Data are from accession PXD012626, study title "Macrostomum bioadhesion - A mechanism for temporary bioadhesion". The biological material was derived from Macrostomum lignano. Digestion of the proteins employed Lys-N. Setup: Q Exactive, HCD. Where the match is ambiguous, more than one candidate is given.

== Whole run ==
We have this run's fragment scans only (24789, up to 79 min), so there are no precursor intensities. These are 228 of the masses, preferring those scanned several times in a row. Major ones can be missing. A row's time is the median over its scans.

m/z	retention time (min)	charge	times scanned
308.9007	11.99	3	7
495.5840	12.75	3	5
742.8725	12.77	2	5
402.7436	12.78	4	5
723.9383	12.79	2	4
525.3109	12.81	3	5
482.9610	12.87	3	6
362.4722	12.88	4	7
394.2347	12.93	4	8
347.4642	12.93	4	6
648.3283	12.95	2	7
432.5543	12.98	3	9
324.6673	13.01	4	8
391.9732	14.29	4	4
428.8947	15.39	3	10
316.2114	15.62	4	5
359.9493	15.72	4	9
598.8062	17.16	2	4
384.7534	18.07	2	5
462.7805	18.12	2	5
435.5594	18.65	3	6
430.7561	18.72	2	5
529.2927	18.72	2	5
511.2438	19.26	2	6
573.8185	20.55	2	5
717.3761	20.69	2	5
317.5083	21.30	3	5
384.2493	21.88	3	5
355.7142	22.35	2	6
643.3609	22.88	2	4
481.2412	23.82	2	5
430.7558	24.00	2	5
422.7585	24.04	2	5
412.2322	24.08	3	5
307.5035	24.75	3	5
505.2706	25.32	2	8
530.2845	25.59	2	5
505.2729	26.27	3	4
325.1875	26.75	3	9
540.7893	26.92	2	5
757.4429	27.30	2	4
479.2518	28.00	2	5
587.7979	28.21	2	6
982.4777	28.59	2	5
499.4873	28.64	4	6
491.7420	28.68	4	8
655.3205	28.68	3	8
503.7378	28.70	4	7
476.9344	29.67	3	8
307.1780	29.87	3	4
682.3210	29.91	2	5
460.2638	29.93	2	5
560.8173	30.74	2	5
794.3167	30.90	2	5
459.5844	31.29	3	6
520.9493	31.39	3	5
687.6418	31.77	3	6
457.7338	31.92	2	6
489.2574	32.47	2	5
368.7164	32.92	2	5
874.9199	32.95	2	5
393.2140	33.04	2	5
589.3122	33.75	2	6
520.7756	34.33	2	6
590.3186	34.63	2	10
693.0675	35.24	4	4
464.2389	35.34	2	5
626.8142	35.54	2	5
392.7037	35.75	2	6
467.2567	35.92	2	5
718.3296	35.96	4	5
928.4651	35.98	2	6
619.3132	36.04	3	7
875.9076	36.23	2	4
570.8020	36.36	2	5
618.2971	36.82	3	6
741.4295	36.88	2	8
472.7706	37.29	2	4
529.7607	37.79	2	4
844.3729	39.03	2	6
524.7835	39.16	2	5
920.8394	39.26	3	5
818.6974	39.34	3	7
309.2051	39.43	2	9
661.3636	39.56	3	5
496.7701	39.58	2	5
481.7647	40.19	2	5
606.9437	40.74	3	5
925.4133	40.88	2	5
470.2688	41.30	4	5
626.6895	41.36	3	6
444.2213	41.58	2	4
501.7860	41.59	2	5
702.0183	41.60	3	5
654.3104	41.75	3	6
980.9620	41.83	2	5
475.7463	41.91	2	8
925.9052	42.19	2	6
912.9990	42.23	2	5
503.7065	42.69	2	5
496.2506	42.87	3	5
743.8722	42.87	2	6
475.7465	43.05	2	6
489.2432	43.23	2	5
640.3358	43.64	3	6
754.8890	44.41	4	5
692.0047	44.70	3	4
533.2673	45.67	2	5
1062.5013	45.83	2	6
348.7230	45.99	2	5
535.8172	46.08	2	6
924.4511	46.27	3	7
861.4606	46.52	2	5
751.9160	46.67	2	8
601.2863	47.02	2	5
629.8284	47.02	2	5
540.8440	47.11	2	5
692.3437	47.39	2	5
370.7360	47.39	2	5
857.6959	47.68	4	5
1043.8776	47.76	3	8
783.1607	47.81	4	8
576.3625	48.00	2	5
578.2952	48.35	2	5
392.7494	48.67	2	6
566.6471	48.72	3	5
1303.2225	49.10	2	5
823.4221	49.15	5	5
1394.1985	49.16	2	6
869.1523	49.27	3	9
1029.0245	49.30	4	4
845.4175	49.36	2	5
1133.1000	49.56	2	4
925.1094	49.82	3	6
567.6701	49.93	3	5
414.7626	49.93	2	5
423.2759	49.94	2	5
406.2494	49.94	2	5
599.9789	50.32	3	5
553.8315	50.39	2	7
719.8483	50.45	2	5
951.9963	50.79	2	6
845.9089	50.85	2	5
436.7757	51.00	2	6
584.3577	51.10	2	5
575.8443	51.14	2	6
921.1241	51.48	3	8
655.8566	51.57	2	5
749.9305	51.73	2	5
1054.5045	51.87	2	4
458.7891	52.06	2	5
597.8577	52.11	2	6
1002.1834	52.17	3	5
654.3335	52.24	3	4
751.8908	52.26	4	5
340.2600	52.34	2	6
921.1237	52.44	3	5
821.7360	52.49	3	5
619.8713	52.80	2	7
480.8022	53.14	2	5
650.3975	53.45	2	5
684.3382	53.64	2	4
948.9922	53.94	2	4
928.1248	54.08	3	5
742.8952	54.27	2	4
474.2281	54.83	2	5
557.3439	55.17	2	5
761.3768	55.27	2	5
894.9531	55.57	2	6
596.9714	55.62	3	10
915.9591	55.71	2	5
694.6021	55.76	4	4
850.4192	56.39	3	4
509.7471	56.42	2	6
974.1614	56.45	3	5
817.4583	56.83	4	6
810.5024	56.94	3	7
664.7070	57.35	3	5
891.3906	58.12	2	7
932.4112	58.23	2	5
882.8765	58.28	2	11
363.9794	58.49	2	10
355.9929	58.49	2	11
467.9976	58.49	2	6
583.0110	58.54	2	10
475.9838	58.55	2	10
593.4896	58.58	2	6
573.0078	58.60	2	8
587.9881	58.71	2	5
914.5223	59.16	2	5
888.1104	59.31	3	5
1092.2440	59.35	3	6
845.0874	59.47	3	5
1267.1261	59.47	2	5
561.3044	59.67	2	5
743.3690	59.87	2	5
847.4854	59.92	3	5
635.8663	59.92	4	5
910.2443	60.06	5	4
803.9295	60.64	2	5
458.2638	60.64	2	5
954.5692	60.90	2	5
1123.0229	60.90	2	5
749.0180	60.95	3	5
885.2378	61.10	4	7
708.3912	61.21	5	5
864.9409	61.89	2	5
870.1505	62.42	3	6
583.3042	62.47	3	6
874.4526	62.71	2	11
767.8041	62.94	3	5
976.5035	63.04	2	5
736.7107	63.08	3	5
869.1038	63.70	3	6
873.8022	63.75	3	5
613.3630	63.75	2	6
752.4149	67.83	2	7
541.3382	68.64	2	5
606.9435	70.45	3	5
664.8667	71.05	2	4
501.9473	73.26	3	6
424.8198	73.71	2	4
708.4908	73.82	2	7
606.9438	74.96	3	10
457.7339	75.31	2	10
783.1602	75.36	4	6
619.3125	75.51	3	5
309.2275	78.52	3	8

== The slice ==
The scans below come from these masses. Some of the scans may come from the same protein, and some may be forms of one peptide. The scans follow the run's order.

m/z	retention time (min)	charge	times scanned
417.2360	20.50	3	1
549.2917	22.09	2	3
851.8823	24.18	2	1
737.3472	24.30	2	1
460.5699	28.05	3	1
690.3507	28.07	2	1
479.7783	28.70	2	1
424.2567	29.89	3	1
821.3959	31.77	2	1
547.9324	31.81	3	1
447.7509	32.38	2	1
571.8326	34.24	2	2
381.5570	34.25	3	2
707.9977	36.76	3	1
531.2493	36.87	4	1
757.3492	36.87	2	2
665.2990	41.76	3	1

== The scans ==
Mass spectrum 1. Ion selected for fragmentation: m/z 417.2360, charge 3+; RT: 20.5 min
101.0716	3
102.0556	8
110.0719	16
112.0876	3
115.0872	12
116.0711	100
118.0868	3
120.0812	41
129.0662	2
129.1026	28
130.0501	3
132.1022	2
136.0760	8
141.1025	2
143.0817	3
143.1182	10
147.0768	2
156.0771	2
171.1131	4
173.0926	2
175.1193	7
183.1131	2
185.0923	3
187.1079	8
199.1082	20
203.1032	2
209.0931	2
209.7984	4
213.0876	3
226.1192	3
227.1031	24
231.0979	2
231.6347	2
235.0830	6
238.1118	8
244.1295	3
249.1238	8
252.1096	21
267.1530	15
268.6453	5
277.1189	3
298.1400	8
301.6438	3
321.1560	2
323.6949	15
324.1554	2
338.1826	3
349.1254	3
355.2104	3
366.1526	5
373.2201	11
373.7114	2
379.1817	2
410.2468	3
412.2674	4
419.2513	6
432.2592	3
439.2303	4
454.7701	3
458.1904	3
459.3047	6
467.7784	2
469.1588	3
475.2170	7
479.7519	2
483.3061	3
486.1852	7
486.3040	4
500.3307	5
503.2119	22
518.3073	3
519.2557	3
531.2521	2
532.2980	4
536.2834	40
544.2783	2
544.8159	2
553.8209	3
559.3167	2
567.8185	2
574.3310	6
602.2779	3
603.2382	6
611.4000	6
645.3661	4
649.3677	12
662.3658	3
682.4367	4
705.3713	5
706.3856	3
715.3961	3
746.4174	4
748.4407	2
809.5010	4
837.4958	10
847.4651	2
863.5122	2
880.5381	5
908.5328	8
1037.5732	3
Peak labels:
immonium E	102.0556
immonium R-NH3	112.0876
a_2	115.0872
y_1	116.0711
b_2	143.0817
y_2	187.1079
y_3-H2O	298.1400
internal-PEP	324.1554
b_8-H2O²⁺	410.2468
b_4	412.2674
b_8²⁺	419.2513
b_9²⁺	467.7784
b_5	483.3061
b_10²⁺	532.2980
b_11²⁺	567.8185
b_6	611.4000
a_8	809.5010
b_8	837.4958
Peptide candidates: {"AAIRAKPEPEAP": 0.99}
Source protein: Large ribosomal subunit protein uL18 (A0A1I8HZ64)

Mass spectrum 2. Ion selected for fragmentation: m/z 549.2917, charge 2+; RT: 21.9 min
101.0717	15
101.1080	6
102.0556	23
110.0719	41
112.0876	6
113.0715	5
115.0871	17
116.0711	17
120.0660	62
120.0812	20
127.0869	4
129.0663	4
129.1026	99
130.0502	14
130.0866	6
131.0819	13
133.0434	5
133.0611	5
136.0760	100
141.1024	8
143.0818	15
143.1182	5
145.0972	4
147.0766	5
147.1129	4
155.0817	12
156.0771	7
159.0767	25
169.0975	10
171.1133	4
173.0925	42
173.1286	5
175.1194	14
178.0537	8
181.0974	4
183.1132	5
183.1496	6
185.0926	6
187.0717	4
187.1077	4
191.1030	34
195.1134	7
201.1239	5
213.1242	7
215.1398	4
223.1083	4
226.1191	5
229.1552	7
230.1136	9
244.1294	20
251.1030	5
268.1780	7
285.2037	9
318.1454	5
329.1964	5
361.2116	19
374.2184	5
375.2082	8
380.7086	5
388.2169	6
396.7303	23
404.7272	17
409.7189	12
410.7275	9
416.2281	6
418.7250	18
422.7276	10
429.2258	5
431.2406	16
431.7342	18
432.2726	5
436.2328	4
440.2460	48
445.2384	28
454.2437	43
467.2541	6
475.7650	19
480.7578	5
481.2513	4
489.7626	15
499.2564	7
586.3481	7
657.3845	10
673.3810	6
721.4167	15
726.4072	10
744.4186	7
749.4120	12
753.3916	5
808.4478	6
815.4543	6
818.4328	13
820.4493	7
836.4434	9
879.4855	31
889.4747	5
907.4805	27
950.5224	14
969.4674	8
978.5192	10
Peak labels:
a_1	101.1080
y_1-H2O	102.0556
immonium R-NH3	112.0876
internal-AA-CO	115.0871
y_1	120.0660
immonium F	120.0812
internal-PG-CO	127.0869
internal-SA-CO	131.0819
immonium Y	136.0760
internal-AA	143.0818
internal-PG	155.0817
internal-SA	159.0767
y_2-H2O	173.0925
y_2	191.1030
internal-YS-CO	223.1083
internal-SAA	230.1136
y_3-H2O	244.1294
internal-YS	251.1030
b_2-NH3	268.1780
b_2	285.2037
internal-PGY	318.1454
b_6²⁺	375.2082
b_7-H2O²⁺	409.7189
b_7²⁺	418.7250
b_3	432.2726
b_8-H2O²⁺	445.2384
b_8²⁺	454.2437
b_9-H2O²⁺	480.7578
b_9-NH3²⁺	481.2513
b_9²⁺	489.7626
b_5	586.3481
a_6	721.4167
b_6	749.4120
a_7	808.4478
b_7-H2O	818.4328
b_7	836.4434
a_8	879.4855
b_8-H2O	889.4747
b_8	907.4805
a_9	950.5224
b_9	978.5192
Peptide candidates: {"KRFPGYSAAT": 0.99}
Source protein: Large ribosomal subunit protein uL18 (A0A1I8HZ64)

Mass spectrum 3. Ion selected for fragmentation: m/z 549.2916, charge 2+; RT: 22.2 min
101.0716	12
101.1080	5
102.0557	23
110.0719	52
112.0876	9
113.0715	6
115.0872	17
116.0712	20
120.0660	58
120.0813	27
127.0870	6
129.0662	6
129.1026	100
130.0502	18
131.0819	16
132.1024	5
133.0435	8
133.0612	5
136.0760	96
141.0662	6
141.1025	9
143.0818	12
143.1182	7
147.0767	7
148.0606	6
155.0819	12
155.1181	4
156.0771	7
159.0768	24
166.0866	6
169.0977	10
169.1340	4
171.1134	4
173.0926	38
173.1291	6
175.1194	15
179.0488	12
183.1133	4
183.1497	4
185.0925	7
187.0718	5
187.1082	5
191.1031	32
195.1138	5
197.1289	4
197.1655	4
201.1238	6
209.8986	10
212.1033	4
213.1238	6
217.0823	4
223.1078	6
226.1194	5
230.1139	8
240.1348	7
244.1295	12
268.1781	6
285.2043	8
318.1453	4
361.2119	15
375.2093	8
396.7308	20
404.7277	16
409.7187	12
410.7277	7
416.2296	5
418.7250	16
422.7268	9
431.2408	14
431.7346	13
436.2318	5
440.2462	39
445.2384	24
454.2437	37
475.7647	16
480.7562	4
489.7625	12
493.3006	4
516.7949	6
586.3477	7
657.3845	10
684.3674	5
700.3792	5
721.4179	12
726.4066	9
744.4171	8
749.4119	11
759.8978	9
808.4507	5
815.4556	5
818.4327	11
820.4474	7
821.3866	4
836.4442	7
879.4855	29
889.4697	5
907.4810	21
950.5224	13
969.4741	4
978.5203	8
Same precursor as scan 2 and at about the same time. Recurring here: scan 2's b_7, b_7²⁺, b_8, b_8²⁺, b_9, b_9²⁺, y_1 and y_2.
Peak labels:
a_1	101.1080
y_1-H2O	102.0557
immonium R-NH3	112.0876
y_1	120.0660
immonium F	120.0813
immonium Y	136.0760
y_2-H2O	173.0926
y_2	191.1031
internal-SAA-H2O	212.1033
internal-SAA	230.1139
y_3-H2O	244.1295
b_2-NH3	268.1781
b_2	285.2043
internal-PGY	318.1453
b_6²⁺	375.2093
b_7-H2O²⁺	409.7187
b_7²⁺	418.7250
b_8-H2O²⁺	445.2384
b_8²⁺	454.2437
b_9-H2O²⁺	480.7562
b_9²⁺	489.7625
b_5	586.3477
a_6	721.4179
b_6	749.4119
a_7	808.4507
b_7-H2O	818.4327
b_7	836.4442
a_8	879.4855
b_8-H2O	889.4697
b_8	907.4810
a_9	950.5224
y_9	969.4741
b_9	978.5203
Peptide candidates: {"KRFPGYSAAT": 0.99}
Source protein: Large ribosomal subunit protein uL18 (A0A1I8HZ64)

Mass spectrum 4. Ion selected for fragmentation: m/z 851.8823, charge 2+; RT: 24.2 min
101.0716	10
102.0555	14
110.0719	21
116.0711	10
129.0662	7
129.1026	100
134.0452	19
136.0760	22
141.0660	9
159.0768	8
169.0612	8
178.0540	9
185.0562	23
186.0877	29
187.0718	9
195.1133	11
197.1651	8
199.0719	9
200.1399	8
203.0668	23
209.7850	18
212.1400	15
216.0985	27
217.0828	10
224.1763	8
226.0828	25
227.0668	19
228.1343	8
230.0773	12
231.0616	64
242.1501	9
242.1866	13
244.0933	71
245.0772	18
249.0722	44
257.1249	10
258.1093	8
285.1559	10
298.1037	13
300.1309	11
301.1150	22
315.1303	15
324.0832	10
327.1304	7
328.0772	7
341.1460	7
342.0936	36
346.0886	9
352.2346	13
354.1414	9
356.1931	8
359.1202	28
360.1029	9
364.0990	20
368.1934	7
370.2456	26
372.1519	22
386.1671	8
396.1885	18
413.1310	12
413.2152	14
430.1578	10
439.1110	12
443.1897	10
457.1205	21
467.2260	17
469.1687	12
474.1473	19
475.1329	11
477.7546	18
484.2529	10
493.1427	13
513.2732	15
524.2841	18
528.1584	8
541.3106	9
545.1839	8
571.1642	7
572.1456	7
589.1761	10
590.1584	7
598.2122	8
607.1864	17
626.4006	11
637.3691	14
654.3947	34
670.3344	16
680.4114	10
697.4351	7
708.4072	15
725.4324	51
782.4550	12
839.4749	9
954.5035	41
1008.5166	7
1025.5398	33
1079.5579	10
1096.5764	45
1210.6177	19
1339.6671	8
Peak labels:
immonium Q	101.0716
immonium E	102.0555
y_1	134.0452
internal-AGG	186.0877
b_2-H2O	224.1763
internal-GGD	230.0773
y_2-H2O	231.0616
internal-LAG	242.1501
b_2	242.1866
internal-GDA	244.0933
y_2	249.0722
internal-AAN	257.1249
internal-DAA	258.1093
internal-GNL	285.1559
internal-QGN	300.1309
internal-AGGD	301.1150
internal-ANE	315.1303
internal-EDD-H2O	342.0936
y_3-H2O	346.0886
b_3-H2O	352.2346
internal-GNLA	356.1931
internal-NED	359.1202
internal-EDD	360.1029
y_3	364.0990
b_3	370.2456
internal-DAAN	372.1519
internal-AANE	386.1671
internal-LQGN	413.2152
internal-ANED	430.1578
internal-NEDD	474.1473
y_4-H2O	475.1329
b_10²⁺	477.7546
y_4	493.1427
b_11²⁺	513.2732
b_5-NH3	524.2841
b_5	541.3106
y_5-H2O	589.1761
y_5-NH3	590.1584
y_5	607.1864
a_6	626.4006
b_6-NH3	637.3691
b_6	654.3947
b_14²⁺	670.3344
a_7	697.4351
b_7-NH3	708.4072
b_7	725.4324
b_8	782.4550
b_9	839.4749
b_10	954.5035
b_11-NH3	1008.5166
b_11	1025.5398
b_12-NH3	1079.5579
b_12	1096.5764
b_13	1210.6177
b_14	1339.6671
Peptide candidates: {"KLQGNLAGGDAANEDDD": 0.99}
Source protein: Large ribosomal subunit protein uL18 (A0A1I8HZ64)

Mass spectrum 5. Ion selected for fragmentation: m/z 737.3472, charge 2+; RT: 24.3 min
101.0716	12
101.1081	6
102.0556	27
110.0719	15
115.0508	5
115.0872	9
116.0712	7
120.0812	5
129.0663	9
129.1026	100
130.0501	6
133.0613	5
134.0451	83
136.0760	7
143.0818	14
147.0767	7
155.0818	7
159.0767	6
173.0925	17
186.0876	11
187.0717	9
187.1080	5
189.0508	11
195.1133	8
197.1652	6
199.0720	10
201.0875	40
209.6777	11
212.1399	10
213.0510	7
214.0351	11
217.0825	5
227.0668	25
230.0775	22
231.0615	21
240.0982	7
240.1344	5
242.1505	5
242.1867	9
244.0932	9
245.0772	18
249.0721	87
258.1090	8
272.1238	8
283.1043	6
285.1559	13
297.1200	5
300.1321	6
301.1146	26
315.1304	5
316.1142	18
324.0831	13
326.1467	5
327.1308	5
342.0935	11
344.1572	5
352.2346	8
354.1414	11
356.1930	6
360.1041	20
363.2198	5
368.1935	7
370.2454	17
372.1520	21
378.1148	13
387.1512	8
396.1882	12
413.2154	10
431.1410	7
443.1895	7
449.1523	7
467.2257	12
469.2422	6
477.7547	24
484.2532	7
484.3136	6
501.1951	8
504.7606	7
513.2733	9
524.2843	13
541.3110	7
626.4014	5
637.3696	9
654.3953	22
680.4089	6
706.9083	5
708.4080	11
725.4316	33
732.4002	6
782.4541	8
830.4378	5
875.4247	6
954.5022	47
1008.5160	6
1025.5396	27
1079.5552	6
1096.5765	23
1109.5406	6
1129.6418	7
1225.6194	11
Peak labels:
immonium Q	101.0716
a_1	101.1081
immonium E	102.0556
internal-GG	115.0508
internal-AA-CO	115.0872
internal-AG	129.0663
y_1	134.0451
internal-AA	143.0818
internal-DA-CO	159.0767
internal-AE-CO	173.0925
internal-QG	186.0876
internal-DA	187.0717
internal-AE	201.0875
internal-ED-CO	217.0825
internal-ED-H2O	227.0668
internal-GGD	230.0775
y_2-H2O	231.0615
internal-LQ	242.1505
b_2	242.1867
internal-GDA	244.0932
internal-ED	245.0772
y_2	249.0721
internal-DAA	258.1090
internal-AAE	272.1238
internal-GNL	285.1559
internal-QGN	300.1321
internal-AGGD	301.1146
internal-GDAA	315.1304
internal-AED	316.1142
b_3-H2O	352.2346
internal-GNLA	356.1930
y_3-H2O	360.1041
b_7²⁺	363.2198
b_3	370.2454
y_3	378.1148
internal-DAAE	387.1512
internal-LQGN	413.2154
y_4-H2O	431.1410
y_4	449.1523
b_10-NH3²⁺	469.2422
b_10²⁺	477.7547
b_11-NH3²⁺	504.7606
b_11²⁺	513.2733
b_5-NH3	524.2843
b_5	541.3110
a_6	626.4014
b_6-NH3	637.3696
b_6	654.3953
b_7-NH3	708.4080
b_7	725.4316
b_8	782.4541
b_10	954.5022
b_11-NH3	1008.5160
b_11	1025.5396
b_12-NH3	1079.5552
b_12	1096.5765
b_13	1225.6194
Peptide candidates: {"KLQGNLAGGDAAEDD": 0.99}
Source protein: a variant or close relative of Large ribosomal subunit protein uL18 (A0A1I8HZ64)

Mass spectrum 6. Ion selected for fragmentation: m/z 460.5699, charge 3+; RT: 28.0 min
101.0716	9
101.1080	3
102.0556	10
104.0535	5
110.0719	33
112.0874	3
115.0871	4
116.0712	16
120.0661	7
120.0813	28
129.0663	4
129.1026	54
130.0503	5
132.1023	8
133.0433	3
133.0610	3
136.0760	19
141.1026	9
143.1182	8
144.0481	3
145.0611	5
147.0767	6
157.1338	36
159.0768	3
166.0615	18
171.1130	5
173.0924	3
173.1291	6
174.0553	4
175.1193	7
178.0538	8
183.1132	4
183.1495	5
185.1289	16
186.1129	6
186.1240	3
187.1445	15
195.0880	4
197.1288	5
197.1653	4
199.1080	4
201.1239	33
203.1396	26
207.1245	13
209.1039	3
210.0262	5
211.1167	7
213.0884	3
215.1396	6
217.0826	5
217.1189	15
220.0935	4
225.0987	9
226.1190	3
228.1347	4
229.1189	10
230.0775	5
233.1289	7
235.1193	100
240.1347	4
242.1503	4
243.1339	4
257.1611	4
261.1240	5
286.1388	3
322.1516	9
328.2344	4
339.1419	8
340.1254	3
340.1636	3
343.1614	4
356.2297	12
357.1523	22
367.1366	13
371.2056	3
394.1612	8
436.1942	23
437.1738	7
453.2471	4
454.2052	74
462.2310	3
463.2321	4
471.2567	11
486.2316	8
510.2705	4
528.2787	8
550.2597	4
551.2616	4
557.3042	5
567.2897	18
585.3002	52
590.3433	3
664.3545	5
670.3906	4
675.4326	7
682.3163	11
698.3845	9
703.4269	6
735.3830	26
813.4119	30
Peak labels:
a_1	101.1080
immonium H	110.0719
y_1	133.0610
b_2	186.1240
y_2	220.0935
internal-GAV	228.1347
internal-DGG	230.0775
b_3-NH3	240.1347
b_3	257.1611
internal-AVD	286.1388
internal-PHS	322.1516
a_4	328.2344
y_3-H2O	339.1419
y_3-NH3	340.1254
internal-GAVD	343.1614
b_4	356.2297
y_3	357.1523
y_4-H2O	436.1942
y_4-NH3	437.1738
b_5-H2O	453.2471
y_4	454.2052
internal-DIPH	463.2321
b_5	471.2567
b_6-H2O	510.2705
b_6	528.2787
y_5-NH3	550.2597
a_7	557.3042
y_5	567.2897
b_7	585.3002
a_8	670.3906
y_6	682.3163
b_8	698.3845
b_9	813.4119
Peptide candidates: {"KGAVDGGLDIPHSN": 0.99}
Source protein: Large ribosomal subunit protein uL18 (A0A1I8HZ64)

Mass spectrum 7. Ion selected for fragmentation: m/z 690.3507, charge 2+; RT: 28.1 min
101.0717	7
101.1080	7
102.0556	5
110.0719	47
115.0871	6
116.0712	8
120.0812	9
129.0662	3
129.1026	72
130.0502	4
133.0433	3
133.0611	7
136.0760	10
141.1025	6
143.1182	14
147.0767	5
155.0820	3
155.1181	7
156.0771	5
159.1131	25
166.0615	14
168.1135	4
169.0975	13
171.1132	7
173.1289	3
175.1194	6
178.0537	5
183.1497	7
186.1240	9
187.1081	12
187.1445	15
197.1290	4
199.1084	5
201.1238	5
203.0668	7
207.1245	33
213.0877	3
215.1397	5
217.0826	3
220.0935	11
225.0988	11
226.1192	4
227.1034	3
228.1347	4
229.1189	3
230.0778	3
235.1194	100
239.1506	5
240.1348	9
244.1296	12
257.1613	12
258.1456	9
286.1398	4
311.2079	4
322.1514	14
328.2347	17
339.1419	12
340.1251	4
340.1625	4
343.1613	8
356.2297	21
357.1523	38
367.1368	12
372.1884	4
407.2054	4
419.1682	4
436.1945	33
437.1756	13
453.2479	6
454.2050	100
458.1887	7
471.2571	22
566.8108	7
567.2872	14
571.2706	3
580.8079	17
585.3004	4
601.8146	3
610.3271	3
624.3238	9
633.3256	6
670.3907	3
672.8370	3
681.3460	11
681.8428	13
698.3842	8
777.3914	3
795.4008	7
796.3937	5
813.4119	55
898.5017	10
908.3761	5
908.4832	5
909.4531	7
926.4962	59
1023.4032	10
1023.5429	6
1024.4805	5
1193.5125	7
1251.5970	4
The same neutral mass as scan 6, at another charge and at about the same time. The peaks in common include scan 6's b_7, b_8, b_9, y_1, y_2, y_3, y_4 and y_5.
Peak labels:
internal-GA-CO	101.0717
a_1	101.1080
immonium H	110.0719
internal-GA	129.0662
y_1	133.0611
internal-AV-CO	143.1182
b_2-H2O	168.1135
b_2-NH3	169.0975
internal-AV	171.1132
b_2	186.1240
internal-LD-CO	201.1238
y_2-NH3	203.0668
internal-PH-CO	207.1245
y_2	220.0935
internal-HS	225.0988
internal-GAV	228.1347
internal-LD	229.1189
internal-DGG	230.0778
internal-PH	235.1194
b_3-H2O	239.1506
b_3-NH3	240.1348
b_3	257.1613
internal-AVD	286.1398
internal-PHS	322.1514
a_4	328.2347
y_3-H2O	339.1419
y_3-NH3	340.1251
internal-GAVD	343.1613
b_4	356.2297
y_3	357.1523
b_9²⁺	407.2054
y_4-H2O	436.1945
y_4-NH3	437.1756
b_5-H2O	453.2479
y_4	454.2050
b_5	471.2571
y_5	567.2872
b_12²⁺	580.8079
b_7	585.3004
b_13²⁺	624.3238
a_8	670.3907
precursor-H2O²⁺	681.3460
precursor-NH3²⁺	681.8428
b_8	698.3842
y_7-H2O	777.3914
y_7	795.4008
b_9	813.4119
a_10	898.5017
b_10-H2O	908.4832
b_10	926.4962
b_11	1023.5429
y_10	1024.4805
y_13	1251.5970
Peptide candidates: {"KGAVDGGLDIPHSN": 0.99}
Source protein: Large ribosomal subunit protein uL18 (A0A1I8HZ64)

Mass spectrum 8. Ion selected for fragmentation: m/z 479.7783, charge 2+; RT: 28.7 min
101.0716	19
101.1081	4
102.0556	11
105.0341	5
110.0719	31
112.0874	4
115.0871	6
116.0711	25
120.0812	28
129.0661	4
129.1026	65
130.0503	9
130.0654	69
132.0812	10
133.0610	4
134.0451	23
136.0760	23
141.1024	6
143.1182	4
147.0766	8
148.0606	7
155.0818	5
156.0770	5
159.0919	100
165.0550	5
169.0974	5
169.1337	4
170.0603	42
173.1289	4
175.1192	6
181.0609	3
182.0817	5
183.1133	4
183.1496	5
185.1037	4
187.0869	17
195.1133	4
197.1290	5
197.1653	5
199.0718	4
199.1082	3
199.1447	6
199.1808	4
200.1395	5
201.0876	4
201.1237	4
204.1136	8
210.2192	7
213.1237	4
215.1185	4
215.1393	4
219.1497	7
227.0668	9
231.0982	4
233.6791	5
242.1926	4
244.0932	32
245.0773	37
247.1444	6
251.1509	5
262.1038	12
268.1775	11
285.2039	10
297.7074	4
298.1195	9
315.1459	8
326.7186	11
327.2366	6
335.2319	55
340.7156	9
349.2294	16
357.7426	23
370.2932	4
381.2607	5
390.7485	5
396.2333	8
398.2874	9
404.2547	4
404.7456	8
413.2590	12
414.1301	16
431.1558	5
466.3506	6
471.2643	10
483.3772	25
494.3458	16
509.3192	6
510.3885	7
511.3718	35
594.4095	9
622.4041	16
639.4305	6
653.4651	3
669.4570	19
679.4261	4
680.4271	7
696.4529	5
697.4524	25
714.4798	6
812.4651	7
Peak labels:
immonium Q	101.0716
a_1	101.1081
immonium R-NH3	112.0874
y_1	134.0451
immonium W	159.0919
y_2-H2O	244.0932
y_2-NH3	245.0773
y_2	262.1038
b_2-NH3	268.1775
b_2	285.2039
b_5-NH3²⁺	340.7156
b_5²⁺	349.2294
a_3	370.2932
b_3-NH3	381.2607
b_3	398.2874
b_6-H2O²⁺	404.2547
b_6-NH3²⁺	404.7456
b_6²⁺	413.2590
y_3-NH3	431.1558
precursor-NH3²⁺	471.2643
a_4	483.3772
b_4-NH3	494.3458
b_4	511.3718
a_5	669.4570
b_5-NH3	680.4271
b_5	697.4524
Peptide candidates: {"KRLIWQD": 0.99}
Source protein: Large ribosomal subunit protein uL18 (A0A1I8HZ64)

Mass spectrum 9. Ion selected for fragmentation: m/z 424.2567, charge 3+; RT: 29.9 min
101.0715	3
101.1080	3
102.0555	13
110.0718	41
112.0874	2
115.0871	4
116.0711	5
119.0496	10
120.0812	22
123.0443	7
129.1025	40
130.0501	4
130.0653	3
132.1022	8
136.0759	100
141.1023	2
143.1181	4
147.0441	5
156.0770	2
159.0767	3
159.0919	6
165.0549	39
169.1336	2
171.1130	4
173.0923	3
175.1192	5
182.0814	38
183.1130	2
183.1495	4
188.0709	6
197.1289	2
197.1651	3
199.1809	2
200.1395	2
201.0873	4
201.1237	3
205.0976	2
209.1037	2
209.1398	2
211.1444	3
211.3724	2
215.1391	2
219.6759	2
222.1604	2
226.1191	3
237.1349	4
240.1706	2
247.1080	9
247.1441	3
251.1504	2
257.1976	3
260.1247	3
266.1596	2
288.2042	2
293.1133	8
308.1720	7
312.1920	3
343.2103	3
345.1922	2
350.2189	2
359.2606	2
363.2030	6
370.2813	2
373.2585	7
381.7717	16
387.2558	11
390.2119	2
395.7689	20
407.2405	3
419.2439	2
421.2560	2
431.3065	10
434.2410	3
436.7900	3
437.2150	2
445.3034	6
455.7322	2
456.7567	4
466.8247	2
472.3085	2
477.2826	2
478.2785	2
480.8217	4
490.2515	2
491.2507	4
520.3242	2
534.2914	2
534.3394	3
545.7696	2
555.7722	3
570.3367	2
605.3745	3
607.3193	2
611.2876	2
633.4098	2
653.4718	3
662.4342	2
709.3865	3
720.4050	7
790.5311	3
Peak labels:
a_1	101.1080
immonium E	102.0555
immonium H	110.0718
b_2²⁺	129.1025
immonium Y	136.0759
internal-LG-CO	143.1181
internal-LG	171.1130
internal-AE-CO	173.0923
y_1	182.0814
internal-AE	201.0873
internal-HV-CO	209.1398
internal-HV	237.1349
b_2-NH3	240.1706
internal-LH	251.1504
b_2	257.1976
y_2-H2O	293.1133
internal-GLH	308.1720
internal-LHV	350.2189
b_3	370.2813
b_7-NH3²⁺	387.2558
b_7²⁺	395.7689
internal-GLHV	407.2405
internal-LGLH	421.2560
b_8-NH3²⁺	436.7900
internal-HVAE	437.2150
b_8²⁺	445.3034
b_9-NH3²⁺	472.3085
b_9²⁺	480.8217
b_6	653.4718
b_7	790.5311
Peptide candidates: {"KKILGLHVAEY": 0.99}
Source protein: Large ribosomal subunit protein uL18 (A0A1I8HZ64)

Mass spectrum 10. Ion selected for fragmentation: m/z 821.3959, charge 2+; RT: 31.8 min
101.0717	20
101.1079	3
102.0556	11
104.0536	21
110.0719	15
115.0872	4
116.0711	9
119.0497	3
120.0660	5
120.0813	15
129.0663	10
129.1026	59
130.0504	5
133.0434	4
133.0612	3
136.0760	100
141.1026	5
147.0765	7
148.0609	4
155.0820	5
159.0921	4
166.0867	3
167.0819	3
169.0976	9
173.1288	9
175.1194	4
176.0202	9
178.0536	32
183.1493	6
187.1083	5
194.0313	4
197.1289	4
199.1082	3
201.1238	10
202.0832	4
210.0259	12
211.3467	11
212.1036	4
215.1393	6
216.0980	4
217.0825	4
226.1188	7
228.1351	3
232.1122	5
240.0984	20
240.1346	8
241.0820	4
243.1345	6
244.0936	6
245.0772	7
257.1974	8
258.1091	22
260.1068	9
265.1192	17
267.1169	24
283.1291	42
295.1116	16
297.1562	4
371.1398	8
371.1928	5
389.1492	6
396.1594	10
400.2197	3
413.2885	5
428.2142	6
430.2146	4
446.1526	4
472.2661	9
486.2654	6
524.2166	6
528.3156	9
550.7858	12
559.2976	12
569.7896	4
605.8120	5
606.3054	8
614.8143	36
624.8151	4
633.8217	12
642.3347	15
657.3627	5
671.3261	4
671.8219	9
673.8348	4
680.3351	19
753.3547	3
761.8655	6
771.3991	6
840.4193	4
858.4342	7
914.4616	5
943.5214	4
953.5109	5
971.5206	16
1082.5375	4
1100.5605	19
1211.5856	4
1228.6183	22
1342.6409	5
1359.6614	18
Peak labels:
immonium Q	101.0717
a_1	101.1079
y_1-H2O	102.0556
immonium M	104.0536
y_1	120.0660
immonium Y	136.0760
internal-SI-CO	173.1288
internal-SI	201.1238
internal-NS	202.0832
internal-IE-CO	215.1393
internal-EN-CO	216.0980
internal-DE-CO	217.0825
internal-QM-CO	232.1122
internal-EQ-H2O	240.0984
internal-IE	243.1345
internal-EN	244.0936
internal-DE	245.0772
b_2	257.1974
internal-EQ	258.1091
internal-QM	260.1068
y_2-H2O	265.1192
internal-MY-CO	267.1169
y_2	283.1291
internal-MY	295.1116
internal-EQM-H2O	371.1398
internal-IEQ	371.1928
internal-EQM	389.1492
y_3-H2O	396.1594
internal-KGVD	400.2197
b_4	413.2885
internal-DENS	446.1526
b_9²⁺	486.2654
y_4-H2O	524.2166
b_5	528.3156
b_10²⁺	550.7858
b_11-H2O²⁺	605.8120
b_11-NH3²⁺	606.3054
b_11²⁺	614.8143
b_6	657.3627
b_12-H2O²⁺	671.3261
b_12-NH3²⁺	671.8219
b_12²⁺	680.3351
b_13-NH3²⁺	753.3547
b_13²⁺	761.8655
b_7	771.3991
b_8-H2O	840.4193
b_8	858.4342
a_9	943.5214
b_9-H2O	953.5109
b_9	971.5206
b_10	1100.5605
b_11-NH3	1211.5856
b_11	1228.6183
b_12-NH3	1342.6409
b_12	1359.6614
Peptide candidates: {"KKGVDENSIEQMYT": 0.99}
Source protein: Large ribosomal subunit protein uL18 (A0A1I8HZ64)

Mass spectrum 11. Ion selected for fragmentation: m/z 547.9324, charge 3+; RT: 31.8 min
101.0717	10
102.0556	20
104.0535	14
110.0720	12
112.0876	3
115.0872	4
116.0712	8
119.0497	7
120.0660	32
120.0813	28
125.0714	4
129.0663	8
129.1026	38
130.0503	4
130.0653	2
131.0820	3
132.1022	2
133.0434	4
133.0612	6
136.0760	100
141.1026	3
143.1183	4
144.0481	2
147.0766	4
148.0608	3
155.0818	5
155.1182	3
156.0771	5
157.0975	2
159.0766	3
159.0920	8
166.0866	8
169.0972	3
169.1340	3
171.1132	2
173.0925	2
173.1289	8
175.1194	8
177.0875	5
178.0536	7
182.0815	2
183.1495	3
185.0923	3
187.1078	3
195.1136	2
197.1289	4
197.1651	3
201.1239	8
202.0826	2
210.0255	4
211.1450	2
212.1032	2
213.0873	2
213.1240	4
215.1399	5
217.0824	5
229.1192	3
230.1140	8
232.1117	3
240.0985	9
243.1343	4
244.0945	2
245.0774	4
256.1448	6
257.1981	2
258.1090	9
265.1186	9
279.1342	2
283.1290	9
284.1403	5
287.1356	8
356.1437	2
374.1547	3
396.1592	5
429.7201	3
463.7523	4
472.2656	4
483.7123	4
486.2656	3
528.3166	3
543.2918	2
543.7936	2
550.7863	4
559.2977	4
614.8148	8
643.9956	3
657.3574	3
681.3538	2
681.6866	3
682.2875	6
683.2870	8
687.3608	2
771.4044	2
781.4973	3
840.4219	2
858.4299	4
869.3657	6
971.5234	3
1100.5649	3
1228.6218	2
Same neutral mass as scan 10, at another charge and at about the same time. The peaks in common include that scan's b_9, b_9²⁺, b_10, b_10²⁺, b_11, b_11²⁺, y_1 and y_2.
Peak labels:
immonium Q	101.0717
y_1-H2O	102.0556
immonium M	104.0535
y_1	120.0660
b_2²⁺	129.1026
immonium Y	136.0760
internal-GV	157.0975
internal-SI-CO	173.1289
internal-SI	201.1239
internal-NS	202.0826
internal-IE-CO	215.1399
internal-DE-CO	217.0824
internal-EQ-CO	230.1140
internal-EQ-H2O	240.0985
internal-IE	243.1343
internal-EN	244.0945
internal-DE	245.0774
b_5-NH3²⁺	256.1448
b_2	257.1981
internal-EQ	258.1090
y_2-H2O	265.1186
y_2	283.1290
y_3-H2O	396.1592
b_8²⁺	429.7201
b_9²⁺	486.2656
b_5	528.3166
b_10²⁺	550.7863
b_11²⁺	614.8148
b_6	657.3574
b_7	771.4044
b_8-H2O	840.4219
b_8	858.4299
b_9	971.5234
b_10	1100.5649
b_11	1228.6218
Peptide candidates: {"KKGVDENSIEQMYT": 0.99}
Source protein: Large ribosomal subunit protein uL18 (A0A1I8HZ64)

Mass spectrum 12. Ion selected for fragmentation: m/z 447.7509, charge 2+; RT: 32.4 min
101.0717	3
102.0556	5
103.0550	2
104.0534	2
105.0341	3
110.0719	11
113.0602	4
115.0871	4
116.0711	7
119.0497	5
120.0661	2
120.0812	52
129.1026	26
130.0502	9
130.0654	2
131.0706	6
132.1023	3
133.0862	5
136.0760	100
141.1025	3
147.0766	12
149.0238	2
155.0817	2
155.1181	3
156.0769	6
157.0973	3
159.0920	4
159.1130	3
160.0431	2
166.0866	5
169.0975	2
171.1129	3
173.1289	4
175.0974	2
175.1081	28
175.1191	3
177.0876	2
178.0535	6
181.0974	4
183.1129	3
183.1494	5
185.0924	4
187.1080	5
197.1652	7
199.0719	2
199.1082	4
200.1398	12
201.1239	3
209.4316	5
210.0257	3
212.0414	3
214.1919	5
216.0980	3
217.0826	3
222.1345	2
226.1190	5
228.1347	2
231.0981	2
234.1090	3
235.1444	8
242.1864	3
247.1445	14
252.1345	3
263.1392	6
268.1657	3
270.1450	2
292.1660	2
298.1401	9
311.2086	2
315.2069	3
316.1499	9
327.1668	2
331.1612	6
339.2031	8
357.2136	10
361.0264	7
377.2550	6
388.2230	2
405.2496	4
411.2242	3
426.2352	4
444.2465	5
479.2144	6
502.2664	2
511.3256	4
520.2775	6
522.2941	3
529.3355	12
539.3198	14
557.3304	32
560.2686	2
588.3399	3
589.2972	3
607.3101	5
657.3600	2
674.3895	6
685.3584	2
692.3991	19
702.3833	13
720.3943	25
Peak labels:
immonium Y	136.0760
y_2-H2O	157.0973
y_2	175.1081
a_2	214.1919
b_2	242.1864
internal-LDS-H2O	298.1401
internal-LDS	316.1499
b_3-H2O	339.2031
b_3	357.2136
b_4-H2O	426.2352
b_4	444.2465
internal-DSIY	479.2144
y_5-H2O	520.2775
a_5	529.3355
b_5-H2O	539.3198
b_5	557.3304
a_6	692.3991
b_6-H2O	702.3833
b_6	720.3943
Peptide candidates: {"KLDSIYVG": 0.99}
Source protein: Large ribosomal subunit protein uL18 (A0A1I8HZ64)

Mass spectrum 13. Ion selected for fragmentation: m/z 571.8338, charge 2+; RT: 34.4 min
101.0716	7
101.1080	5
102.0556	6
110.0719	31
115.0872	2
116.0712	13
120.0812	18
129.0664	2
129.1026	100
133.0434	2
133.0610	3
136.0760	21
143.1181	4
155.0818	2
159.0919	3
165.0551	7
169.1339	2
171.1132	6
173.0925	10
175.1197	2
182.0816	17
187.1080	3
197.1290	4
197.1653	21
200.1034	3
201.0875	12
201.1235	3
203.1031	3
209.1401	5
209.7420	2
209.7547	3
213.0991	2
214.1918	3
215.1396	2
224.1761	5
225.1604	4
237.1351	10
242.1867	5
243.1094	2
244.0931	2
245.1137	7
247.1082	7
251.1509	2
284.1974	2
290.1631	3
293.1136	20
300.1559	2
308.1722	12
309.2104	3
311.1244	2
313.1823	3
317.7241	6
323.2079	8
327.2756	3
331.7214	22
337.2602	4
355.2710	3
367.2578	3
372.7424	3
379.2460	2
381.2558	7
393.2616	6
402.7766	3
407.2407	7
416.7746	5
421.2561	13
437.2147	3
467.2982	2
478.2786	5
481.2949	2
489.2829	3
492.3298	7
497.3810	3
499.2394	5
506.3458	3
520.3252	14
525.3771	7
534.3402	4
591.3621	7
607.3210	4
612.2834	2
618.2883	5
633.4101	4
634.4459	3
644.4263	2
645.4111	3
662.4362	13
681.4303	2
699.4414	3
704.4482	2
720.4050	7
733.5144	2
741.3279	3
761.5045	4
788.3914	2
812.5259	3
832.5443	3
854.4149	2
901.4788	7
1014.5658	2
Relative to scan 9, this peptide measures about 128.10 Da lighter. The peaks in common include scan 9's y_1. Moved by the same mass, divided by the ion's charge: scan 9's b_3 to 242.1867 (b_2 here), b_6 to 525.3771 (b_5 here), b_7 to 662.4362 (b_6 here), b_7²⁺ to 331.7214 (b_6²⁺ here), b_8²⁺ to 381.2558 (b_7²⁺ here).
Peak labels:
a_1	101.1080
immonium E	102.0556
immonium H	110.0719
immonium Y	136.0760
y_1	182.0816
a_2	214.1918
b_2-H2O	224.1761
b_2-NH3	225.1604
b_2	242.1867
internal-ILG	284.1974
y_2-H2O	293.1136
internal-VAE	300.1559
internal-GLH	308.1722
y_2	311.1244
b_6-NH3²⁺	323.2079
a_3	327.2756
b_6²⁺	331.7214
b_3-H2O	337.2602
b_3	355.2710
b_7-NH3²⁺	372.7424
b_7²⁺	381.2558
internal-GLHV	407.2407
b_8²⁺	416.7746
internal-LGLH	421.2561
internal-HVAE	437.2147
b_9²⁺	481.2949
a_5	497.3810
b_5	525.3771
y_5	618.2883
b_6-H2O	644.4263
b_6-NH3	645.4111
b_6	662.4362
a_7	733.5144
b_7	761.5045
y_7	788.3914
b_8	832.5443
y_8	901.4788
y_9	1014.5658
Peptide candidates: {"KILGLHVAEY": 0.99}
Source protein: Large ribosomal subunit protein uL18 (A0A1I8HZ64)

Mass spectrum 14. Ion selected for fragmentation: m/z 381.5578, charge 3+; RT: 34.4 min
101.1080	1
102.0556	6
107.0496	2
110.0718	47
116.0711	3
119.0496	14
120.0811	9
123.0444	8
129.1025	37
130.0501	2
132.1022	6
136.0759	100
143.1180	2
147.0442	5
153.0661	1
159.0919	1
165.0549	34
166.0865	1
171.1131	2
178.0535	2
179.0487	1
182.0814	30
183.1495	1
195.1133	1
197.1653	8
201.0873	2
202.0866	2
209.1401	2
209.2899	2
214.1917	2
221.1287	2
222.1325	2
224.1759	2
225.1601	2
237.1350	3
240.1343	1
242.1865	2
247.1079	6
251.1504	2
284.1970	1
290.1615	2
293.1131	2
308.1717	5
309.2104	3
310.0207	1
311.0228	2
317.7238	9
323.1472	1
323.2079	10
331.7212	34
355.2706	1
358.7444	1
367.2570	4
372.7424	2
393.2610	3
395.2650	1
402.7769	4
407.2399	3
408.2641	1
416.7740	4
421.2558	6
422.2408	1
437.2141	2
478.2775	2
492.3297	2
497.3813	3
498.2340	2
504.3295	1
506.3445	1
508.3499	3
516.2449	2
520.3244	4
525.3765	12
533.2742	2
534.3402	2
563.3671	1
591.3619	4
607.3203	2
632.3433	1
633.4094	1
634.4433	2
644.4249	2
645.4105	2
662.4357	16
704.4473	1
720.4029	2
Same neutral mass as scan 13, in a different charge state and at about the same time. Recurring here: that scan's b_2, b_3, b_5, b_6, b_6²⁺, b_8²⁺ and y_1.
Peak labels:
a_1	101.1080
immonium E	102.0556
immonium H	110.0718
immonium Y	136.0759
internal-LG-CO	143.1180
internal-LG	171.1131
y_1	182.0814
internal-AE	201.0873
internal-HV-CO	209.1401
a_2	214.1917
b_2-H2O	224.1759
b_2-NH3	225.1601
internal-HV	237.1350
b_2	242.1865
internal-LH	251.1504
internal-ILG	284.1970
y_2-H2O	293.1131
internal-GLH	308.1717
b_6-NH3²⁺	323.2079
b_6²⁺	331.7212
b_3	355.2706
b_7-NH3²⁺	372.7424
b_4-NH3	395.2650
internal-GLHV	407.2399
b_8-NH3²⁺	408.2641
b_8²⁺	416.7740
internal-LGLH	421.2558
internal-HVAE	437.2141
a_5	497.3813
b_5-NH3	508.3499
b_5	525.3765
a_6	634.4433
b_6-H2O	644.4249
b_6-NH3	645.4105
b_6	662.4357
Peptide candidates: {"KILGLHVAEY": 0.99}
Source protein: Large ribosomal subunit protein uL18 (A0A1I8HZ64)

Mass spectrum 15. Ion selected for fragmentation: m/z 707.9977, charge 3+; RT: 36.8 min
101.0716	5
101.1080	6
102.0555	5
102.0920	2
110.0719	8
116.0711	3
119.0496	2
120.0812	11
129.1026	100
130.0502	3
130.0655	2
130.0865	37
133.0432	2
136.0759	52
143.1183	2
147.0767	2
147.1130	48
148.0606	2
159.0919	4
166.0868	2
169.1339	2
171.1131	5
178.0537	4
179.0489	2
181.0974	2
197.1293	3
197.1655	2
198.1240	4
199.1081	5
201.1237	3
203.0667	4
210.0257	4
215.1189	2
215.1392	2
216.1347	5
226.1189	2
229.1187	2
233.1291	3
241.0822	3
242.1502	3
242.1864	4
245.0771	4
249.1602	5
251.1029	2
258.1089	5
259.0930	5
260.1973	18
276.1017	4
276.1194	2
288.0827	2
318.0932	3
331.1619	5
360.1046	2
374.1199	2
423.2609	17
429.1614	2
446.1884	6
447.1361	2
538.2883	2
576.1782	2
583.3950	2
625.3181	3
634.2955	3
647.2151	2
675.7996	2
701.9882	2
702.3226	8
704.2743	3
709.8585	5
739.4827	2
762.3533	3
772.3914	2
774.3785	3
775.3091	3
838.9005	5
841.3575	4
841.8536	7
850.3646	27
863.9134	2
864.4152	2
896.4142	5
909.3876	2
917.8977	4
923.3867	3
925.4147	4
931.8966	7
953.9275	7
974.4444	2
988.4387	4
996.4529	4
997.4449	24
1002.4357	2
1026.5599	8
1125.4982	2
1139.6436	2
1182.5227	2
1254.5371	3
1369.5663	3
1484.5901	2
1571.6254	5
Peak labels:
immonium Q	101.0716
a_1	101.1080
immonium E	102.0555
immonium F	120.0812
y_1-H2O	129.1026
y_1-NH3	130.0865
immonium Y	136.0759
y_1	147.1130
b_3²⁺	166.0868
b_2-H2O	198.1240
b_2-NH3	199.1081
internal-SD	203.0667
b_2	216.1347
internal-EE-H2O	241.0822
y_2-H2O	242.1864
internal-DE	245.0771
internal-EE	259.0930
y_2	260.1973
internal-SDD	318.0932
b_3	331.1619
internal-DDE	360.1046
internal-DEE	374.1199
y_3	423.2609
b_4-NH3	429.1614
b_4	446.1884
internal-SDDE	447.1361
y_4	538.2883
y_5	625.3181
b_11²⁺	675.7996
precursor-H2O³⁺	701.9882
precursor-NH3³⁺	702.3226
b_6	704.2743
y_11²⁺	709.8585
y_6	772.3914
y_12²⁺	774.3785
b_7	775.3091
y_13²⁺	838.9005
b_14-H2O²⁺	841.3575
b_14-NH3²⁺	841.8536
b_14²⁺	850.3646
y_14²⁺	896.4142
b_15-NH3²⁺	923.3867
b_15²⁺	931.8966
y_15²⁺	953.9275
b_16²⁺	988.4387
y_16²⁺	997.4449
Peptide candidates: {"KSDDEEAYQRQFSDYLK": 0.99}
Source protein: Large ribosomal subunit protein uL18 (A0A1I8HZ64)

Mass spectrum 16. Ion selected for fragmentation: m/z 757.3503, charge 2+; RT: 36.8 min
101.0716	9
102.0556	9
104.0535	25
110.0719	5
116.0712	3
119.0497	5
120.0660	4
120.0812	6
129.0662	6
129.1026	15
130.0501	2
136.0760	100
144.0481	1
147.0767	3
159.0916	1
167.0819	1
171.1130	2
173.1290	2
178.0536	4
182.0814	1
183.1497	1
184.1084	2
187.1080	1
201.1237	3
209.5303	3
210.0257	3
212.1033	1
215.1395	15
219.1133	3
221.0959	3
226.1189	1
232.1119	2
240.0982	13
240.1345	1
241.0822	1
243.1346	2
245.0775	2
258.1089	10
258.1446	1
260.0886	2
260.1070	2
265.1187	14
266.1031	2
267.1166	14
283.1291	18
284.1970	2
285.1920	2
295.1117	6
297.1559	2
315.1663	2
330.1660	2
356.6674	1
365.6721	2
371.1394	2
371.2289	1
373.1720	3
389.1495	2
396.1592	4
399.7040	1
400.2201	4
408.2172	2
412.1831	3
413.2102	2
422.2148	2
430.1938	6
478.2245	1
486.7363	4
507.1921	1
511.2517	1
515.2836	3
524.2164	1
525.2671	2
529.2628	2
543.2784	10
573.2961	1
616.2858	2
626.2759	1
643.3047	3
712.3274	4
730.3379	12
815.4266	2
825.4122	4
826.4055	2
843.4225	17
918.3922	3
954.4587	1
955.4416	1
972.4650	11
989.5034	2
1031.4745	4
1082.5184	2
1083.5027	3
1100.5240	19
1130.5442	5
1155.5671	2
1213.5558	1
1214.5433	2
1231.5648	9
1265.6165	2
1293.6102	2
Relative to scan 11, this peptide measures about 128.09 Da lighter. Recurring here: scan 11's y_1 and y_2. Shifted by that mass, divided by the ion's charge: scan 11's b_5 to 400.2201 (b_4 here), b_6 to 529.2628 (b_5 here), b_7 to 643.3047 (b_6 here), b_8 to 730.3379 (b_7 here), b_8²⁺ to 365.6721 (b_7²⁺ here).
Peak labels:
immonium Q	101.0716
y_1-H2O	102.0556
immonium M	104.0535
y_1	120.0660
immonium Y	136.0760
internal-SI-CO	173.1290
internal-SI	201.1237
internal-IE-CO	215.1395
internal-QM-CO	232.1119
internal-EQ-H2O	240.0982
internal-IE	243.1346
internal-DE	245.0775
internal-EQ	258.1089
internal-QM	260.1070
y_2-H2O	265.1187
internal-MY-CO	267.1166
y_2	283.1291
b_3	285.1920
internal-MY	295.1117
internal-NSI-H2O	297.1559
internal-NSI	315.1663
internal-SIE	330.1660
b_7-H2O²⁺	356.6674
b_7²⁺	365.6721
internal-EQM-H2O	371.1394
internal-EQM	389.1495
y_3-H2O	396.1592
b_4	400.2201
b_8-H2O²⁺	413.2102
b_8²⁺	422.2148
b_9-NH3²⁺	478.2245
b_9²⁺	486.7363
b_5-H2O	511.2517
y_4-H2O	524.2164
b_5	529.2628
b_11²⁺	616.2858
b_6-NH3	626.2759
b_6	643.3047
b_7-H2O	712.3274
b_7	730.3379
a_8	815.4266
b_8-H2O	825.4122
b_8	843.4225
b_9-H2O	954.4587
b_9-NH3	955.4416
b_9	972.4650
b_10-H2O	1082.5184
b_10-NH3	1083.5027
b_10	1100.5240
b_11-H2O	1213.5558
b_11-NH3	1214.5433
b_11	1231.5648
Peptide candidates: {"KGVDENSIEQMYT": 0.99}
Source protein: Large ribosomal subunit protein uL18 (A0A1I8HZ64)

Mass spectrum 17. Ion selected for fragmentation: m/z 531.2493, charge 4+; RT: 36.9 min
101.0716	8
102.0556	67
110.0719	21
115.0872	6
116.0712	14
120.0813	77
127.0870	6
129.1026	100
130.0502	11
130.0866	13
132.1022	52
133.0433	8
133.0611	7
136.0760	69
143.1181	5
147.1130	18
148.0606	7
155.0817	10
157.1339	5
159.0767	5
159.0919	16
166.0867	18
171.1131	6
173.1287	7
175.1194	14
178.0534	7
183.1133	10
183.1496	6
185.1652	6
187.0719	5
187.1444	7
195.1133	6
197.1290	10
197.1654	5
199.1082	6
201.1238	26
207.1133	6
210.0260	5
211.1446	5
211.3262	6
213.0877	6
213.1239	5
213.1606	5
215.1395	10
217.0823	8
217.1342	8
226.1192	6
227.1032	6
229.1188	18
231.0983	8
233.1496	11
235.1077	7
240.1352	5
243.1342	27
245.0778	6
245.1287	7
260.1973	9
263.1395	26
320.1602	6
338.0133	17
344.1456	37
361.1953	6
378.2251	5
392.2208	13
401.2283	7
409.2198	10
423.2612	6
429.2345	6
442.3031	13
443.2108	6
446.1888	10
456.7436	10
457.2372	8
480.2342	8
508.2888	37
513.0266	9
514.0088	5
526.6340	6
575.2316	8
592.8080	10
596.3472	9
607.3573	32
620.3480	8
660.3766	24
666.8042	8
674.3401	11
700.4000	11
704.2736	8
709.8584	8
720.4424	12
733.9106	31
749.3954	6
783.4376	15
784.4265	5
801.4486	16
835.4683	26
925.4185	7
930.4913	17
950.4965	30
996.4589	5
Same neutral mass as scan 15, at another charge and at about the same time. Recurring here: that scan's b_3²⁺, b_4, b_6, y_1, y_2, y_3 and y_11²⁺.
Peak labels:
immonium Q	101.0716
immonium E	102.0556
immonium F	120.0813
y_1-H2O	129.1026
y_1-NH3	130.0866
immonium Y	136.0760
y_1	147.1130
b_3²⁺	166.0867
b_2-NH3	199.1082
y_2	260.1973
y_3	423.2612
b_4	446.1888
b_5	575.2316
y_9²⁺	592.8080
y_10²⁺	674.3401
b_6	704.2736
y_11²⁺	709.8584
Peptide candidates: {"KSDDEEAYQRQFSDYLK": 0.99}
Source protein: Large ribosomal subunit protein uL18 (A0A1I8HZ64)

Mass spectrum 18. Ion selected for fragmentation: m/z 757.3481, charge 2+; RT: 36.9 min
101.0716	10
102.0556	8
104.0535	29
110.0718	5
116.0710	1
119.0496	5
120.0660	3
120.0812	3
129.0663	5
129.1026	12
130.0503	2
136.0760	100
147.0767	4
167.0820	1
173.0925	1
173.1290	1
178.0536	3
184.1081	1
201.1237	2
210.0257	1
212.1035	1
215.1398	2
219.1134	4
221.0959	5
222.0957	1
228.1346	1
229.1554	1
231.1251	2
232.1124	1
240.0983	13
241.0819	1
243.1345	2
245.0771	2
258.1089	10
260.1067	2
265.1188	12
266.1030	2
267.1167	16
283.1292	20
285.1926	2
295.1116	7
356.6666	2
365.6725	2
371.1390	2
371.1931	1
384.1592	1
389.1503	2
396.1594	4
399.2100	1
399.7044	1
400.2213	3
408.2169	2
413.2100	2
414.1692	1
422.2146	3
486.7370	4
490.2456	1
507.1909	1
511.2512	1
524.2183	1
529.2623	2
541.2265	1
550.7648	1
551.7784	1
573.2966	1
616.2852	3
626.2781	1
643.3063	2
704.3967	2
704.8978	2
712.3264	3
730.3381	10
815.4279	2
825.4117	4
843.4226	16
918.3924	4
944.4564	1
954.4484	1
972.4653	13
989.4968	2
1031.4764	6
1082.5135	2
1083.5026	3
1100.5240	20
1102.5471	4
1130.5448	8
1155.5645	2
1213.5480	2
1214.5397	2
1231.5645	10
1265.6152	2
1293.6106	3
Same precursor as scan 16 and at about the same time. The peaks in common include that scan's b_8²⁺, b_9, b_9²⁺, b_10, b_11, b_11²⁺, y_1 and y_2.
Peak labels:
immonium Q	101.0716
y_1-H2O	102.0556
immonium M	104.0535
y_1	120.0660
immonium Y	136.0760
internal-SI-CO	173.1290
internal-SI	201.1237
internal-IE-CO	215.1398
internal-QM-CO	232.1124
internal-EQ-H2O	240.0983
internal-IE	243.1345
internal-DE	245.0771
internal-EQ	258.1089
internal-QM	260.1067
y_2-H2O	265.1188
internal-MY-CO	267.1167
y_2	283.1292
b_3	285.1926
internal-MY	295.1116
b_7-H2O²⁺	356.6666
b_7²⁺	365.6725
internal-EQM-H2O	371.1390
internal-IEQ	371.1931
internal-EQM	389.1503
y_3-H2O	396.1594
b_4	400.2213
b_8-H2O²⁺	413.2100
y_3	414.1692
b_8²⁺	422.2146
b_9²⁺	486.7370
b_5-H2O	511.2512
y_4-H2O	524.2183
b_5	529.2623
b_10²⁺	550.7648
b_11²⁺	616.2852
b_6-NH3	626.2781
b_6	643.3063
b_7-H2O	712.3264
b_7	730.3381
a_8	815.4279
b_8-H2O	825.4117
b_8	843.4226
b_9-H2O	954.4484
b_9	972.4653
b_10-H2O	1082.5135
b_10-NH3	1083.5026
b_10	1100.5240
b_11-H2O	1213.5480
b_11-NH3	1214.5397
b_11	1231.5645
Peptide candidates: {"KGVDENSIEQMYT": 0.99}
Source protein: Large ribosomal subunit protein uL18 (A0A1I8HZ64)

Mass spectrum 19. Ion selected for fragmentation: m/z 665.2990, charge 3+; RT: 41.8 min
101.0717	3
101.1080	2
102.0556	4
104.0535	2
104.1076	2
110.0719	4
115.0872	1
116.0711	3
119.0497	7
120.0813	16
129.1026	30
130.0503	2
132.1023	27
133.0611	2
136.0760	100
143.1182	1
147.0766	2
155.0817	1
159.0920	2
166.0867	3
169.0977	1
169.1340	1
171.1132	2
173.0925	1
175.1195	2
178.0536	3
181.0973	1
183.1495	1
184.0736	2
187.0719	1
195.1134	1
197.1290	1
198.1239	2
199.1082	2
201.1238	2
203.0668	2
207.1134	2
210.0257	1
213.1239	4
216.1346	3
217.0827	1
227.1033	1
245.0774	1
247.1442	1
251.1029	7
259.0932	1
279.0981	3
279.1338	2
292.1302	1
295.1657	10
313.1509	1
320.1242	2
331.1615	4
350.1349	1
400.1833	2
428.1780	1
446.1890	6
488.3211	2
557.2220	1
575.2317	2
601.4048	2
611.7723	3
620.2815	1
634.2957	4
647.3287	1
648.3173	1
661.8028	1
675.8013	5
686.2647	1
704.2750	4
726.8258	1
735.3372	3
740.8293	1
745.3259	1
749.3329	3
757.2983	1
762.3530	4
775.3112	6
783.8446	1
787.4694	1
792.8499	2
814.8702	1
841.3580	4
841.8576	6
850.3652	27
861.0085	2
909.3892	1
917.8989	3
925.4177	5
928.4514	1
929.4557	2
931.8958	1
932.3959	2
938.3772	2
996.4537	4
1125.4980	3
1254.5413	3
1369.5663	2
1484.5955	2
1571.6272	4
Compared with scan 17, this peptide measures about 128.09 Da lighter. Shared peaks include that scan's b_3²⁺, b_4, b_5 and b_6. Moved by the same mass: that scan's y_2 to 132.1023 (y_1 here), y_3 to 295.1657 (y_2 here).
Peak labels:
immonium Q	101.0717
a_1	101.1080
immonium E	102.0556
immonium F	120.0813
y_1	132.1023
immonium Y	136.0760
b_3²⁺	166.0867
b_2-H2O	198.1239
b_2-NH3	199.1082
internal-SD	203.0668
b_2	216.1346
internal-DE-CO	217.0827
internal-DE	245.0774
internal-DY-CO	251.1029
internal-EE	259.0932
internal-DY	279.0981
internal-YQ	292.1302
y_2	295.1657
b_3-H2O	313.1509
b_3	331.1615
internal-FSD	350.1349
b_4-H2O	428.1780
b_4	446.1890
b_5-H2O	557.2220
b_5	575.2317
b_10²⁺	611.7723
b_11²⁺	675.8013
b_6-H2O	686.2647
b_6	704.2750
b_12²⁺	749.3329
b_7-H2O	757.2983
b_7	775.3112
b_13-H2O²⁺	783.8446
b_13²⁺	792.8499
b_14-H2O²⁺	841.3580
b_14-NH3²⁺	841.8576
b_14²⁺	850.3652
y_7	928.4514
b_15²⁺	931.8958
b_15²⁺ iso1	932.3959
b_8	938.3772
Peptide candidates: {"KSDDEEAYQRQFSDYL": 0.99}
Source protein: Large ribosomal subunit protein uL18 (A0A1I8HZ64)

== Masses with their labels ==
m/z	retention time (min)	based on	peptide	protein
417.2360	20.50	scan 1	AAIRAKPEPEAP	Large ribosomal subunit protein uL18 (A0A1I8HZ64)
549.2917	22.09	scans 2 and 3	KRFPGYSAAT	Large ribosomal subunit protein uL18 (A0A1I8HZ64)
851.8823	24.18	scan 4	KLQGNLAGGDAANEDDD	Large ribosomal subunit protein uL18 (A0A1I8HZ64)
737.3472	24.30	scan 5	KLQGNLAGGDAAEDD	a variant or close relative of Large ribosomal subunit protein uL18 (A0A1I8HZ64)
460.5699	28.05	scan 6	KGAVDGGLDIPHSN	Large ribosomal subunit protein uL18 (A0A1I8HZ64)
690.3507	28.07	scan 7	KGAVDGGLDIPHSN	Large ribosomal subunit protein uL18 (A0A1I8HZ64)
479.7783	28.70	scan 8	KRLIWQD	Large ribosomal subunit protein uL18 (A0A1I8HZ64)
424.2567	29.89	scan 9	KKILGLHVAEY	Large ribosomal subunit protein uL18 (A0A1I8HZ64)
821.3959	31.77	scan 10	KKGVDENSIEQMYT	Large ribosomal subunit protein uL18 (A0A1I8HZ64)
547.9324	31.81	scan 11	KKGVDENSIEQMYT	Large ribosomal subunit protein uL18 (A0A1I8HZ64)
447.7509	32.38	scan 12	KLDSIYVG	Large ribosomal subunit protein uL18 (A0A1I8HZ64)
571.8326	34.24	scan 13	KILGLHVAEY	Large ribosomal subunit protein uL18 (A0A1I8HZ64)
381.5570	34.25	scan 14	KILGLHVAEY	Large ribosomal subunit protein uL18 (A0A1I8HZ64)
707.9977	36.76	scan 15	KSDDEEAYQRQFSDYLK	Large ribosomal subunit protein uL18 (A0A1I8HZ64)
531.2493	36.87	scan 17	KSDDEEAYQRQFSDYLK	Large ribosomal subunit protein uL18 (A0A1I8HZ64)
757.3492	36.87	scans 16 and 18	KGVDENSIEQMYT	Large ribosomal subunit protein uL18 (A0A1I8HZ64)
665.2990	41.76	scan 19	KSDDEEAYQRQFSDYL	Large ribosomal subunit protein uL18 (A0A1I8HZ64)

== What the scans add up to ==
- Scans 1, 2, 3, 4, 5, 6, 7, 8, 9, 10, 11, 12, 13, 14, 15, 16, 17, 18 and 19: 13 peptides of Large ribosomal subunit protein uL18 (A0A1I8HZ64) or of its close relatives.